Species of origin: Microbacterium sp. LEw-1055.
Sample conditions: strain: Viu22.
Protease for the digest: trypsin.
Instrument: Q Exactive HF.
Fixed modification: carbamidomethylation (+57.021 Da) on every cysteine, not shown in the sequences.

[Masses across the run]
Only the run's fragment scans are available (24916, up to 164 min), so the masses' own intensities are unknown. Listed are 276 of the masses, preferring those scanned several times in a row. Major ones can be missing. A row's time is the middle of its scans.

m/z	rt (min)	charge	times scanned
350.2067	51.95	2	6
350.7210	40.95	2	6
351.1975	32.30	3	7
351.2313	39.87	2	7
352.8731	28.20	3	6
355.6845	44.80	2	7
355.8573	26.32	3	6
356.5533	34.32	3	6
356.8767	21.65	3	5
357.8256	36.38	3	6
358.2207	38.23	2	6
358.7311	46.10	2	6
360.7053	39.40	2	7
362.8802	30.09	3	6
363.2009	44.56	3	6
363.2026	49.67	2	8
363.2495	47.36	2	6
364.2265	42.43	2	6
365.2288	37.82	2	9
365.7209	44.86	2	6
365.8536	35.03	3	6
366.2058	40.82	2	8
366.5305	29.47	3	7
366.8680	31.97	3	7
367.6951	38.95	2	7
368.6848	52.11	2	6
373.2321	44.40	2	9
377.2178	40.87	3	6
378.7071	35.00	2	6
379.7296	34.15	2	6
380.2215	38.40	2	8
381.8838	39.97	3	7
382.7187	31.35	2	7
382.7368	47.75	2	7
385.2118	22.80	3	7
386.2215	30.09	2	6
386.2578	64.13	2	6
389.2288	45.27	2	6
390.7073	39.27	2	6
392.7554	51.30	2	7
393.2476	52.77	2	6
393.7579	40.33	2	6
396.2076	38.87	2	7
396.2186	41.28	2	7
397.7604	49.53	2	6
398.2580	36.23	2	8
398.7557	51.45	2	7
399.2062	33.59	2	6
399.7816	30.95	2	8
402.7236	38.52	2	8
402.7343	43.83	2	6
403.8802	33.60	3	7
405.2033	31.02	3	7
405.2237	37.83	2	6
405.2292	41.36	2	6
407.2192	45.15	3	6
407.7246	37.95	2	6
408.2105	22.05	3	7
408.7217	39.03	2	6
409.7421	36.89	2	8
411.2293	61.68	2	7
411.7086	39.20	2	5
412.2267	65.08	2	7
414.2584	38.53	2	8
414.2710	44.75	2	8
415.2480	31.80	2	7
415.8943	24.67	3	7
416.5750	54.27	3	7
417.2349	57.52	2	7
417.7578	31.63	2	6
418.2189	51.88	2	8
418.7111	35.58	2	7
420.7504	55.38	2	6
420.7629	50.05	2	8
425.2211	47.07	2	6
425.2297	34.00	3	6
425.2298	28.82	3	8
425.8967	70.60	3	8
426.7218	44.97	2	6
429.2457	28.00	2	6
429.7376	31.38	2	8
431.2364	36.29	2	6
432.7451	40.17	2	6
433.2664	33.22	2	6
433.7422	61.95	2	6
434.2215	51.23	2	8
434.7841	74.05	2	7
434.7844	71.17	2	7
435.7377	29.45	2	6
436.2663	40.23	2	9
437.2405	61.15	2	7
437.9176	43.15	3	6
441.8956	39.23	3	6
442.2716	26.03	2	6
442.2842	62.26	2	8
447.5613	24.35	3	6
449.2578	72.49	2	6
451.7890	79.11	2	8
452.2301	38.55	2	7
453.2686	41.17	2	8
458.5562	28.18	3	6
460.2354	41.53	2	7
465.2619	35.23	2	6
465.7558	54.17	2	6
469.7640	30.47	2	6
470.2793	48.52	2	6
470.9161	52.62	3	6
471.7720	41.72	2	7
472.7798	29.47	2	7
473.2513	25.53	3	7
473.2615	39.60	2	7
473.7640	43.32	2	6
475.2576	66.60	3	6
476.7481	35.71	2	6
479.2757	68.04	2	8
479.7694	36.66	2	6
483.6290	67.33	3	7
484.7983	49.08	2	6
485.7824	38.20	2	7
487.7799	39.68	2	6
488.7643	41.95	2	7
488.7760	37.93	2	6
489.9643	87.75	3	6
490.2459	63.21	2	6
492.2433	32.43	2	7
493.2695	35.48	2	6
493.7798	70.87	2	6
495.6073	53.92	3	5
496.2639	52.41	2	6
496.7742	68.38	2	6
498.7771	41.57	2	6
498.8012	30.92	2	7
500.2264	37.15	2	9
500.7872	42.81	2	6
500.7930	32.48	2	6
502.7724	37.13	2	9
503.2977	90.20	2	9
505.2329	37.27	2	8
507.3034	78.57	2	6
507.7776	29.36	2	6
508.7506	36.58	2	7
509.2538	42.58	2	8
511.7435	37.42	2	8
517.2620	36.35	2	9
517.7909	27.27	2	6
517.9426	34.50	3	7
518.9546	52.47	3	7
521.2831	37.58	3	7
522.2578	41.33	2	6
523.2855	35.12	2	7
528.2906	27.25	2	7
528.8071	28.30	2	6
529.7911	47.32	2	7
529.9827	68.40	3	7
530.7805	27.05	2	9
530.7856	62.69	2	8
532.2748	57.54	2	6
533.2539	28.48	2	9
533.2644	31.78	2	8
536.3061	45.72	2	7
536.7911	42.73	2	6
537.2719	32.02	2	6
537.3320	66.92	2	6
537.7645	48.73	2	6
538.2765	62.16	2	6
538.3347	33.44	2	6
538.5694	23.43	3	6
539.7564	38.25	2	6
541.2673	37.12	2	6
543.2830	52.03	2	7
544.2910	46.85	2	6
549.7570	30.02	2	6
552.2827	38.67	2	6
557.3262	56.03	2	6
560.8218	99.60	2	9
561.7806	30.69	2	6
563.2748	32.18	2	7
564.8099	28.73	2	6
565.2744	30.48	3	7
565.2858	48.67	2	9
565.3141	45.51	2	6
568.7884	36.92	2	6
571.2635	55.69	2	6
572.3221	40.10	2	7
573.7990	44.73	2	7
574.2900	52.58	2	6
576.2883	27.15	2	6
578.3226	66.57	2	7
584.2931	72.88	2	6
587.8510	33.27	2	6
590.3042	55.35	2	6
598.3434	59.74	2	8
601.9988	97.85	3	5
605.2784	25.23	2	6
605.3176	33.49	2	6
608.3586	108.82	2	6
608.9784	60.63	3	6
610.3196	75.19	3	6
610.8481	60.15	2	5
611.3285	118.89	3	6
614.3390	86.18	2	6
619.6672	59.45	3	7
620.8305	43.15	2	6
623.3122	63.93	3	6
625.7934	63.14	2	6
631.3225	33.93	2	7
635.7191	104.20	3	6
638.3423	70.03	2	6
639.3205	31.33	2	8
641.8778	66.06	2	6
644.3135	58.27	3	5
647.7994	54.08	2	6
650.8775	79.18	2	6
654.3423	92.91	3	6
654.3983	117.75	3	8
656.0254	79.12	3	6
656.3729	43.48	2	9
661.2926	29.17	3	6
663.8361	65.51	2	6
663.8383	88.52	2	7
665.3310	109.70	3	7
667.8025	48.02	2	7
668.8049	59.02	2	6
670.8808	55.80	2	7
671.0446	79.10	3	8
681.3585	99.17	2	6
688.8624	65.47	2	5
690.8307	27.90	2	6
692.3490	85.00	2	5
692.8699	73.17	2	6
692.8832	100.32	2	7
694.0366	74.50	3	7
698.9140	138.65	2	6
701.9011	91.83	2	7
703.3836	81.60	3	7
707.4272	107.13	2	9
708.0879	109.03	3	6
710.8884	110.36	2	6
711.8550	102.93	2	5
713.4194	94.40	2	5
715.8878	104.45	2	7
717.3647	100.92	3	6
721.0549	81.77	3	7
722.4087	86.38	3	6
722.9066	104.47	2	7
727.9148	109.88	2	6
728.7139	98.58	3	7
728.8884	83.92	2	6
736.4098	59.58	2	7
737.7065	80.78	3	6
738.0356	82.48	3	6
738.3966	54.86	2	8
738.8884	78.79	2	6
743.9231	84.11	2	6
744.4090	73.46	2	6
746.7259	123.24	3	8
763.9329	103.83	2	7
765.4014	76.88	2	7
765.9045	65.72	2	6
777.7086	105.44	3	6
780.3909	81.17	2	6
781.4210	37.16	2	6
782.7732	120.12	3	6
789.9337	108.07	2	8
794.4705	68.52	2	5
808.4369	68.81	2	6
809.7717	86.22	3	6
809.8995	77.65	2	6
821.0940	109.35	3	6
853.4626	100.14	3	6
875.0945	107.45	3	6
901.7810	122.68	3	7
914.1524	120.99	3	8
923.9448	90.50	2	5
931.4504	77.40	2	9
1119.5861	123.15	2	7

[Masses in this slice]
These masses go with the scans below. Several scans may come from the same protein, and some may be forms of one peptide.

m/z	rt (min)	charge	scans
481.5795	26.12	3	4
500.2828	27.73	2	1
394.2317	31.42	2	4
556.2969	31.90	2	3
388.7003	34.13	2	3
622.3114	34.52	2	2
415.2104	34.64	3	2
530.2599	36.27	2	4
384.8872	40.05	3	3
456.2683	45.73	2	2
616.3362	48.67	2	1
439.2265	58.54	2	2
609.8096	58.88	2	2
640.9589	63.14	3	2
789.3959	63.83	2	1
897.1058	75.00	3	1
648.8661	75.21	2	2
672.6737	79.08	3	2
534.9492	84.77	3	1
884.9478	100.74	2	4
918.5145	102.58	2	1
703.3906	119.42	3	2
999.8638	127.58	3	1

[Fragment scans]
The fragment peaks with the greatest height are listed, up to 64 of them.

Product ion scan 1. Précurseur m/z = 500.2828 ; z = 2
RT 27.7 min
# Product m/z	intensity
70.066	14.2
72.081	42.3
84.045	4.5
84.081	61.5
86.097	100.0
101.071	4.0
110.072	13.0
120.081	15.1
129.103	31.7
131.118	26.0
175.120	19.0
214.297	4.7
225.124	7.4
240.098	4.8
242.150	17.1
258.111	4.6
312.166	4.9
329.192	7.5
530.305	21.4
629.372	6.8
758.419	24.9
Sequences that fit:
1. IQEVAGQVR | very strong
Labelled peaks: 72.08 [V immonium]; 84.05 [E-H2O immonium]; 86.10 [L/I immonium]; 101.07 [Q immonium]; 175.12 [y1]; 225.12 [b2-NH3]; 240.10 [int QE-H2O]; 242.15 [b2]; 258.11 [int QE]; 530.31 [y5]; 629.37 [y6]; 758.42 [y7]

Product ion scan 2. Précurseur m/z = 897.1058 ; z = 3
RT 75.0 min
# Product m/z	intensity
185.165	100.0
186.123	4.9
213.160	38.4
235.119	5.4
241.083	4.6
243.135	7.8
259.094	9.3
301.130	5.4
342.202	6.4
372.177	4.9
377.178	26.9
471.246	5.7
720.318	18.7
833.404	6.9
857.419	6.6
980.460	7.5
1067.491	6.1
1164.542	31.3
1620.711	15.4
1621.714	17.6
Sequences that fit:
1. VIEEIGKYHPTEEPSFIEVDSDR | strong
Labelled peaks: 185.17 [a2]; 186.12 [int GK]; 213.16 [b2]; 235.12 [int HP]; 241.08 [int EE-H2O]; 243.14 [int IE]; 259.09 [int EE]; 301.13 [int YH]; 342.20 [b3]; 372.18 [int IEE]; 377.18 [y3]; 471.25 [b4]; 720.32 [y6]; 833.40 [y7]; 980.46 [y8]; 1067.49 [y9]; 1164.54 [y10]; 1620.71 [y14]; 1621.71 [y14 M+1]

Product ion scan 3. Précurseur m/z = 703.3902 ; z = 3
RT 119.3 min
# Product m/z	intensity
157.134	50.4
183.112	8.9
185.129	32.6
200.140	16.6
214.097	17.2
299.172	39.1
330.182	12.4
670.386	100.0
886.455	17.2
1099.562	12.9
Sequences that fit:
1. LANLFSLLHNVTDPAEVVR | strong
Labelled peaks: 157.13 [a2]; 185.13 [b2]; 299.17 [b3]; 670.39 [y6]; 886.46 [y8]; 1099.56 [y10]

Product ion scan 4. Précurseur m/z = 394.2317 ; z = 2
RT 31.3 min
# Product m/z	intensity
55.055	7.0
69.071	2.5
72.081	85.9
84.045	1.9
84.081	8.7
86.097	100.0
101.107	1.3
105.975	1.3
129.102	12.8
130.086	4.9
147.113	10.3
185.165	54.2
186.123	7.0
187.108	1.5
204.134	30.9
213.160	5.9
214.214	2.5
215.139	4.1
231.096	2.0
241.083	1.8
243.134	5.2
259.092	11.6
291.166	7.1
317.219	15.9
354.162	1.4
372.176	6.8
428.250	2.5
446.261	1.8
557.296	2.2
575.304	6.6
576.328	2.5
Sequences that fit:
1. VIEEIGK | very strong
Labelled peaks: 72.08 [V immonium]; 84.05 [E-H2O immonium]; 84.08 [K-NH3 immonium]; 86.10 [L/I immonium]; 101.11 [K immonium]; 129.10 [y1-H2O]; 130.09 [y1-NH3]; 147.11 [y1]; 185.17 [a2]; 186.12 [y2-H2O]; 187.11 [y2-NH3]; 204.13 [y2]; 213.16 [b2]; 215.14 [int IE-CO]; 231.10 [int EE-CO]; 241.08 [int EE-H2O]; 243.13 [int IE]; 259.09 [int EE]; 317.22 [y3]; 372.18 [int IEE]; 428.25 [y4-H2O]; 446.26 [y4]; 557.30 [y5-H2O]; 575.30 [y5]

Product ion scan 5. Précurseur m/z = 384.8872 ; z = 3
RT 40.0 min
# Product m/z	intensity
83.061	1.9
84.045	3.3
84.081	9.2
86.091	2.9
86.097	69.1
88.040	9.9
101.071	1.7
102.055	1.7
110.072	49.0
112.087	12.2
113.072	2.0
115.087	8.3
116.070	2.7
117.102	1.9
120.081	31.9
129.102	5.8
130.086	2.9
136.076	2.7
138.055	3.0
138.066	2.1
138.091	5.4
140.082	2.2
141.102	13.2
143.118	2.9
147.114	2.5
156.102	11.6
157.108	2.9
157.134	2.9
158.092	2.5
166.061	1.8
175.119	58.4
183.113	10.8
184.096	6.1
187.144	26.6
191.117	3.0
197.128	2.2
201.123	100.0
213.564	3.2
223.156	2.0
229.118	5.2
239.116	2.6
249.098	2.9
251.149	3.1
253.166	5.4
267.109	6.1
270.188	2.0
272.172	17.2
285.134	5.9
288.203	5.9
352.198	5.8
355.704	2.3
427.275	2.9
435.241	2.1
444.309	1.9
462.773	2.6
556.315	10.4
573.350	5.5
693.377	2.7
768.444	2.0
Sequences that fit:
1. DLTLHELRR | strong
Labelled peaks: 84.05 [E-H2O immonium]; 86.10 [L/I immonium]; 88.04 [a1]; 102.06 [E immonium]; 110.07 [H immonium]; 112.09 [R-NH3 immonium]; 157.11 [y1-H2O]; 158.09 [y1-NH3]; 175.12 [y1]; 201.12 [a2]; 223.16 [int LH-CO]; 229.12 [b2]; 239.12 [int HE-CO]; 249.10 [int HE-H2O]; 251.15 [int LH]; 267.11 [int HE]; 352.20 [int TLH]; 355.70 [y5++]; 427.28 [y3-NH3]; 444.31 [y3]; 462.77 [y7++]; 556.32 [y4-NH3]; 573.35 [y4]; 693.38 [y5-NH3]

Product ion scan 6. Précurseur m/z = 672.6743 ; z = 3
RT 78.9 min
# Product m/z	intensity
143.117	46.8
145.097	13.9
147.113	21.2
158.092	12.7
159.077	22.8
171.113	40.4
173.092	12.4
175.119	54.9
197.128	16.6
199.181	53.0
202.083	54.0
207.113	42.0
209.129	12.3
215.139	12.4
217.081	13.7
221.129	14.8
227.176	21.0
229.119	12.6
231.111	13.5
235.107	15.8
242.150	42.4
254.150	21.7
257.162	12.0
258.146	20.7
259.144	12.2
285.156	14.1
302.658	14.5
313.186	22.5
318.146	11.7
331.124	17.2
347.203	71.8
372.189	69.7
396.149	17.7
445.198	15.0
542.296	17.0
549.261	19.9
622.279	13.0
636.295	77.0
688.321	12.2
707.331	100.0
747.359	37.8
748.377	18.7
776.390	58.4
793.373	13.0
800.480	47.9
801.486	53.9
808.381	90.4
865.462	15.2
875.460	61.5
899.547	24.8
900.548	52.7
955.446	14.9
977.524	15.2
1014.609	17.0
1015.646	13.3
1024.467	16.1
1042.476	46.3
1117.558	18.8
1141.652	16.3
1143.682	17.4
Sequences that fit:
1. KNEGIYAVVSFTASSDATR | very strong
Labelled peaks: 143.12 [int GI-CO]; 145.10 [int TA-CO]; 158.09 [y1-NH3]; 159.08 [int AS]; 171.11 [int GI]; 173.09 [int TA]; 175.12 [y1]; 207.11 [int YA-CO]; 235.11 [int YA]; 259.14 [y2-NH3]; 347.20 [y3]; 372.19 [b3]; 445.20 [y4-NH3]; 542.30 [b5]; 549.26 [y5]; 636.30 [y6]; 688.32 [b6-NH3]; 707.33 [y7]; 776.39 [b7]; 808.38 [y8]; 875.46 [b8]; 955.45 [y9]; 1024.47 [y10-H2O]; 1042.48 [y10]

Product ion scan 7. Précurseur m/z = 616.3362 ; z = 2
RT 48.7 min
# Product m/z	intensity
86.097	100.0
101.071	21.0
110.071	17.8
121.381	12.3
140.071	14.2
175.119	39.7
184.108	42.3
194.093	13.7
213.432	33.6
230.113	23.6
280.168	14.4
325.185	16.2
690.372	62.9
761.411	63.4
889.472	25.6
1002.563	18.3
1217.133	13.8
Sequences that fit:
1. QTLQASESLVR | very strong
Labelled peaks: 86.10 [L/I immonium]; 101.07 [a1]; 175.12 [y1]; 230.11 [b2]; 325.19 [b3-H2O]; 690.37 [y6]; 761.41 [y7]; 889.47 [y8]; 1002.56 [y9]

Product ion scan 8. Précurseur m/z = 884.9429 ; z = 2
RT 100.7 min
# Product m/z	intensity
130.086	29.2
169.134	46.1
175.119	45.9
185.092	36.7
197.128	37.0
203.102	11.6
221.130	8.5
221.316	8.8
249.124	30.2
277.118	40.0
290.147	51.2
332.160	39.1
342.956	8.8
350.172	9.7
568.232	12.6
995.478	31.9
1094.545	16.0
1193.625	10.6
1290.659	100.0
Sequences that fit:
1. TTFEPVVSNLLYDDR | very strong
Labelled peaks: 169.13 [int PV-CO]; 175.12 [y1]; 185.09 [b2-H2O]; 197.13 [int PV]; 203.10 [b2]; 221.13 [int TF-CO]; 249.12 [int TF]; 277.12 [int FE]; 290.15 [y2]; 332.16 [b3-H2O]; 350.17 [b3]; 568.23 [y4]; 995.48 [y8]; 1094.55 [y9]; 1193.63 [y10]; 1290.66 [y11]

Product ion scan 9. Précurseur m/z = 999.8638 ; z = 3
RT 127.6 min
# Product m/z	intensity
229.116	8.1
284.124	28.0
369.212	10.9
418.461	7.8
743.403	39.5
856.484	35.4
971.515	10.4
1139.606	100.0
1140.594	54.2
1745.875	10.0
Sequences that fit:
1. GDFGAIQIRPDFSLVELPADLPAATLDR | weak
Labelled peaks: 229.12 [int VE]; 284.12 [int PAD]; 743.40 [y7]; 856.48 [y8]; 971.52 [y9]; 1139.61 [y11]; 1745.88 [b16]

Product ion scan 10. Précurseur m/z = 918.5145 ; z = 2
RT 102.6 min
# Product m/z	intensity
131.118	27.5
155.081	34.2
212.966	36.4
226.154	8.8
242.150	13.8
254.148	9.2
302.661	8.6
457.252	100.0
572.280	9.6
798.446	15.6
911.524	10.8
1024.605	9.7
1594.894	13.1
Sequences that fit:
1. LQPGVSTELLILDPQGR | strong
Labelled peaks: 155.08 [int PG]; 242.15 [b2]; 254.15 [int PGV]; 457.25 [y4]; 572.28 [y5]; 798.45 [y7]; 911.52 [y8]; 1024.61 [y9]; 1594.89 [y15]

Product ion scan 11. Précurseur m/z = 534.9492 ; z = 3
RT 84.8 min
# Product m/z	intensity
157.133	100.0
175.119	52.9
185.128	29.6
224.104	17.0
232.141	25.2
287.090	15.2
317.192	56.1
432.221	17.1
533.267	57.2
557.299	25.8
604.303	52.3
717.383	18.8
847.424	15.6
Sequences that fit:
1. ALEGTTAIELATDAAR | strong
Labelled peaks: 157.13 [a2]; 175.12 [y1]; 185.13 [b2]; 317.19 [y3]; 432.22 [y4]; 533.27 [y5]; 557.30 [y11-H2O++]; 604.30 [y6]; 717.38 [y7]

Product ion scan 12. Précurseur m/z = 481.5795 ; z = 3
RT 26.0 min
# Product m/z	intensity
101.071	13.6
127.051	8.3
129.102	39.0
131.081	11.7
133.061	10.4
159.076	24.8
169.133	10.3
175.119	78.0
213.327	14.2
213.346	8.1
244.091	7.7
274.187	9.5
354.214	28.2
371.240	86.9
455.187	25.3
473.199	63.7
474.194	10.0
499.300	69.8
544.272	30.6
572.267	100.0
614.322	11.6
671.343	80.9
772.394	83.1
Sequences that fit:
1. KGDGDVVTGDQPVR | very strong
Labelled peaks: 101.07 [Q immonium]; 131.08 [int TG-CO]; 159.08 [int TG]; 175.12 [y1]; 244.09 [int DQ]; 274.19 [y2]; 354.21 [y3-NH3]; 371.24 [y3]; 455.19 [b5-H2O]; 473.20 [b5]; 499.30 [y4]; 544.27 [a6]; 572.27 [b6]; 614.32 [y5]; 671.34 [b7]

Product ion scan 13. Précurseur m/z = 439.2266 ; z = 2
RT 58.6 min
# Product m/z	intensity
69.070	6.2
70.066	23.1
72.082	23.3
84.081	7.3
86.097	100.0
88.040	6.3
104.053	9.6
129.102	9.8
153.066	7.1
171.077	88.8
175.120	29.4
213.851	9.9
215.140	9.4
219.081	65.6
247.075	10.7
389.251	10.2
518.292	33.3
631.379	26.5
Sequences that fit:
1. DMIETLR | very strong
Labelled peaks: 86.10 [L/I immonium]; 88.04 [a1]; 104.05 [M immonium]; 175.12 [y1]; 215.14 [int TL]; 219.08 [a2]; 247.08 [b2]; 389.25 [y3]; 518.29 [y4]; 631.38 [y5]

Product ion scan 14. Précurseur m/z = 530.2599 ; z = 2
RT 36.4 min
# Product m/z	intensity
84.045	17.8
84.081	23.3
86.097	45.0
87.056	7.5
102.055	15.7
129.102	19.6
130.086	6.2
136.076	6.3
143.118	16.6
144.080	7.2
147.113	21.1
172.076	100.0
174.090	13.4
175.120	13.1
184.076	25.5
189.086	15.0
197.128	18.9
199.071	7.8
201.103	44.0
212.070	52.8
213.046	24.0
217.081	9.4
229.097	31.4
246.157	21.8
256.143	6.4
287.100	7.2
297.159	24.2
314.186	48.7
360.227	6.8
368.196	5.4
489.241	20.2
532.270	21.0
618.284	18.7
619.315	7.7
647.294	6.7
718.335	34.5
Sequences that fit:
1. MPLDADELR | strong
Labelled peaks: 84.05 [E-H2O immonium]; 86.10 [L/I immonium]; 102.06 [E immonium]; 175.12 [y1]; 201.10 [a2]; 229.10 [b2]; 314.19 [a3]; 532.27 [y4]; 718.34 [y6]

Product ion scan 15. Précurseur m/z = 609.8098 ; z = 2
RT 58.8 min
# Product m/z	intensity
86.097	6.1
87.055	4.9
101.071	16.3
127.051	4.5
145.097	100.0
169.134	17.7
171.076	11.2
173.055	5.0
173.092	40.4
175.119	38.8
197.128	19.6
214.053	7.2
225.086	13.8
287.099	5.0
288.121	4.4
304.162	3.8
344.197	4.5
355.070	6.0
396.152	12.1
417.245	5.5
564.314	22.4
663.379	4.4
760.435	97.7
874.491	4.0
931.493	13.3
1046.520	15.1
Sequences that fit:
1. TADGNPVFLER | very strong
Labelled peaks: 86.10 [L/I immonium]; 87.06 [N immonium]; 145.10 [a2]; 169.13 [int PV-CO]; 173.06 [int DG]; 173.09 [b2]; 175.12 [y1]; 197.13 [int PV]; 287.10 [int DGN]; 288.12 [b3]; 304.16 [y2]; 344.20 [int PVF]; 417.25 [y3]; 564.31 [y4]; 663.38 [y5]; 760.44 [y6]; 874.49 [y7]; 931.49 [y8]; 1046.52 [y9]

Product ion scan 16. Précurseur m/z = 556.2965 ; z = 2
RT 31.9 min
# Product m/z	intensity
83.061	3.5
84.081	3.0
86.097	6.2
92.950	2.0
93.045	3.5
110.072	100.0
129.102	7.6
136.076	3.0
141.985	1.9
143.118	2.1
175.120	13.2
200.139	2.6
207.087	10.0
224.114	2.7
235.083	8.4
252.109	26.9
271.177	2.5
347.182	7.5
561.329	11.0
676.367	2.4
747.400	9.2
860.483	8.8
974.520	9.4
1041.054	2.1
Sequences that fit:
1. HNIADTTALR | very strong
Labelled peaks: 86.10 [L/I immonium]; 110.07 [H immonium]; 175.12 [y1]; 224.11 [a2]; 235.08 [b2-NH3]; 252.11 [b2]; 271.18 [y2-NH3]; 347.18 [b3-H2O]; 561.33 [y5]; 676.37 [y6]; 747.40 [y7]; 860.48 [y8]; 974.52 [y9]

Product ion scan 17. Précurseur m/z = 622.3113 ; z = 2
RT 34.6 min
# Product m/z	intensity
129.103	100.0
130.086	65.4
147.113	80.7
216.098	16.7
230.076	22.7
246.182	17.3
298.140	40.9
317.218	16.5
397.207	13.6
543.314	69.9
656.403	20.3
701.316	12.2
Sequences that fit:
1. DNDDKLPEAVK | very strong
Labelled peaks: 129.10 [y1-H2O]; 130.09 [y1-NH3]; 147.11 [y1]; 230.08 [b2]; 246.18 [y2]; 298.14 [int PEA]; 317.22 [y3]; 397.21 [int PEAV]; 543.31 [y5]; 656.40 [y6]; 701.32 [b6]

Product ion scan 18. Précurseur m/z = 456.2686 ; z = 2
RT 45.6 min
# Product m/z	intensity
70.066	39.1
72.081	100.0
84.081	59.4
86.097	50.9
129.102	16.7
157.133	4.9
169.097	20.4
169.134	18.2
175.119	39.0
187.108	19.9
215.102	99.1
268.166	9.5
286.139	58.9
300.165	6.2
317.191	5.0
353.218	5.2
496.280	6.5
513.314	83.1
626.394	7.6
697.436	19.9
Sequences that fit:
1. VDALPVAAR | very strong
Labelled peaks: 70.07 [P immonium]; 72.08 [V immonium]; 86.10 [L/I immonium]; 175.12 [y1]; 187.11 [a2]; 215.10 [b2]; 268.17 [int PVA]; 286.14 [b3]; 300.17 [y3-NH3]; 317.19 [y3]; 496.28 [b5]; 513.31 [y5]; 626.39 [y6]; 697.44 [y7]

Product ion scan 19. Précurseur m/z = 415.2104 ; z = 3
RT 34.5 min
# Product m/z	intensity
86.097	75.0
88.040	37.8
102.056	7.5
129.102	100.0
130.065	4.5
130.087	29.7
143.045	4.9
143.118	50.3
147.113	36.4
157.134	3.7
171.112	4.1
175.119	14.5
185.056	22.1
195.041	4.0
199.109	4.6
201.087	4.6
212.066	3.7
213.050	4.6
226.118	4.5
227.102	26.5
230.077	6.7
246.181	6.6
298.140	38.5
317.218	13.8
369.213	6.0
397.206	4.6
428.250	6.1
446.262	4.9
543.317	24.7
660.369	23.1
The same neutral mass as scan 17, at another charge and at about the same time. The peaks in common include that scan's b2, y1, y2, y3 and y5.
Sequences that fit:
1. DNDDKLPEAVK | very strong
Labelled peaks: 86.10 [L/I immonium]; 88.04 [a1]; 102.06 [E immonium]; 129.10 [y1-H2O]; 130.09 [y1-NH3]; 143.12 [int AV-CO]; 147.11 [y1]; 171.11 [int AV]; 199.11 [int PE-CO]; 201.09 [int EA]; 212.07 [b2-H2O]; 213.05 [b2-NH3]; 227.10 [int PE]; 230.08 [b2]; 246.18 [y2]; 298.14 [int PEA]; 317.22 [y3]; 397.21 [int PEAV]; 428.25 [y4-H2O]; 446.26 [y4]; 543.32 [y5]

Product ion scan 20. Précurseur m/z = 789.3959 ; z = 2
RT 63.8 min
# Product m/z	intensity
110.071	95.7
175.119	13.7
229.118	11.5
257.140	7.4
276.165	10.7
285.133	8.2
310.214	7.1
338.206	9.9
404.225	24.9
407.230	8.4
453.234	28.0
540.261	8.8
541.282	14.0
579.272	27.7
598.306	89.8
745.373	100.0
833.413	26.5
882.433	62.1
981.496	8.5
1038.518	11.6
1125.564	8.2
Sequences that fit:
1. (pyro)-QLLDSGVHFGHQTR | very strong
Labelled peaks: 110.07 [H immonium]; 175.12 [y1]; 229.12 [int LD]; 257.14 [int HF-CO]; 276.17 [y2]; 285.13 [int HF]; 310.21 [a3]; 338.21 [b3]; 404.23 [y3]; 453.23 [b4]; 540.26 [b5]; 541.28 [y4]; 579.27 [b6-H2O]; 598.31 [y5]; 745.37 [y6]; 833.41 [b8]; 882.43 [y7]; 981.50 [y8]; 1038.52 [y9]; 1125.56 [y10]

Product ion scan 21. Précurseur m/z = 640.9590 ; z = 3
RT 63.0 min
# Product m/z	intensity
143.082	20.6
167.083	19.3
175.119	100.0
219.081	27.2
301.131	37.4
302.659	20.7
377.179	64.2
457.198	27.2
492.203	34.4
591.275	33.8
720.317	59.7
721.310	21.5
Sequences that fit:
1. YHPTEEPSFIEVDSDR | strong
Labelled peaks: 175.12 [y1]; 301.13 [b2]; 377.18 [y3]; 492.20 [y4]; 591.28 [y5]; 720.32 [y6]

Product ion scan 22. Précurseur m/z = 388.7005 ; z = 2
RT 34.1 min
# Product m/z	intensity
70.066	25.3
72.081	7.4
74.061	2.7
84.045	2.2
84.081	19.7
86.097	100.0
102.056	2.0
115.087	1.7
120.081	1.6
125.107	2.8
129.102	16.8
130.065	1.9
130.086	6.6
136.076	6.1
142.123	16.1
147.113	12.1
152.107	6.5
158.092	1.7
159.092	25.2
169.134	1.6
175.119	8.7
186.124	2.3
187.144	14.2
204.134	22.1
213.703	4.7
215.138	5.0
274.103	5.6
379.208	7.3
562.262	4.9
Sequences that fit:
1. LTGDWGK | moderate
2. ITGDWGK | very weak
Labelled peaks (best match): 74.06 [T immonium]; 84.08 [K-NH3 immonium]; 86.10 [L/I immonium]; 129.10 [y1-H2O]; 130.09 [y1-NH3]; 147.11 [y1]; 159.09 [W immonium]; 186.12 [y2-H2O]; 187.14 [a2]; 204.13 [y2]; 215.14 [b2]; 274.10 [int TGD]; 562.26 [y5]

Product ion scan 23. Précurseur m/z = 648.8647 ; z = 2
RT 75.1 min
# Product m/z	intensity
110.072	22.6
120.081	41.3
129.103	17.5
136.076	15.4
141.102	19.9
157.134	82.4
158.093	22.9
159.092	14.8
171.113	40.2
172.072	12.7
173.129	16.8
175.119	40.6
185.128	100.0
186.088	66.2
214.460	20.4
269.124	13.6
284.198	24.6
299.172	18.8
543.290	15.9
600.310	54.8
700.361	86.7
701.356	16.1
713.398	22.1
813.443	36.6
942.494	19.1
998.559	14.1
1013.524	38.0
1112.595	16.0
Sequences that fit:
1. ALVAELPEAVER | very strong
Labelled peaks: 157.13 [a2]; 158.09 [y1-NH3]; 171.11 [int VA]; 175.12 [y1]; 185.13 [b2]; 284.20 [b3]; 700.36 [y6]; 813.44 [y7]; 942.49 [y8]; 1013.52 [y9]; 1112.60 [y10]

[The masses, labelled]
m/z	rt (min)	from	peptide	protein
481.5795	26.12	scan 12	KGDGDVVTGDQPVR	-
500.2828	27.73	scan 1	IQEVAGQVR	-
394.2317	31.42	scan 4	VIEEIGK	rpsP
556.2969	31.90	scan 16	HNIADTTALR	-
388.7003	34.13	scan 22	LTGDWGK (I or L uncertain)	rpsP
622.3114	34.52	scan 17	DNDDKLPEAVK	-
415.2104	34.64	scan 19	DNDDKLPEAVK	-
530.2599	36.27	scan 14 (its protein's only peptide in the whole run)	MPLDADELR	Phosphotransferase (A0AAJ5VAQ5) (rests on one peptide)
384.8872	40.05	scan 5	DLTLHELRR	-
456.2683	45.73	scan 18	VDALPVAAR	-
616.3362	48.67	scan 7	QTLQASESLVR	-
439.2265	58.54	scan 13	DMIETLR	-
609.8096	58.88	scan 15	TADGNPVFLER	-
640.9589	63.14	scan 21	YHPTEEPSFIEVDSDR	rpsP
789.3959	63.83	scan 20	(pyro)-QLLDSGVHFGHQTR	rpsB
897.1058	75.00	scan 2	VIEEIGKYHPTEEPSFIEVDSDR	rpsP
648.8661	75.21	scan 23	ALVAELPEAVER	-
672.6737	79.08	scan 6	KNEGIYAVVSFTASSDATR	-
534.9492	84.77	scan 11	ALEGTTAIELATDAAR	-
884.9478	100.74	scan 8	TTFEPVVSNLLYDDR	-
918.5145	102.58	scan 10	LQPGVSTELLILDPQGR	-
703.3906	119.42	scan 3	LANLFSLLHNVTDPAEVVR	-
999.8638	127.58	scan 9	GDFGAIQIRPDFSLVELPADLPAATLDR (uncertain)	-

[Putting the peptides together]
- Scans 2, 4, 21 and 22: 4 peptides of Small ribosomal subunit protein bS16 (rpsP, A0A147F7A3, Microbacterium testaceum). These scans cover residues 33-55 and 76-82 of its 138 residues.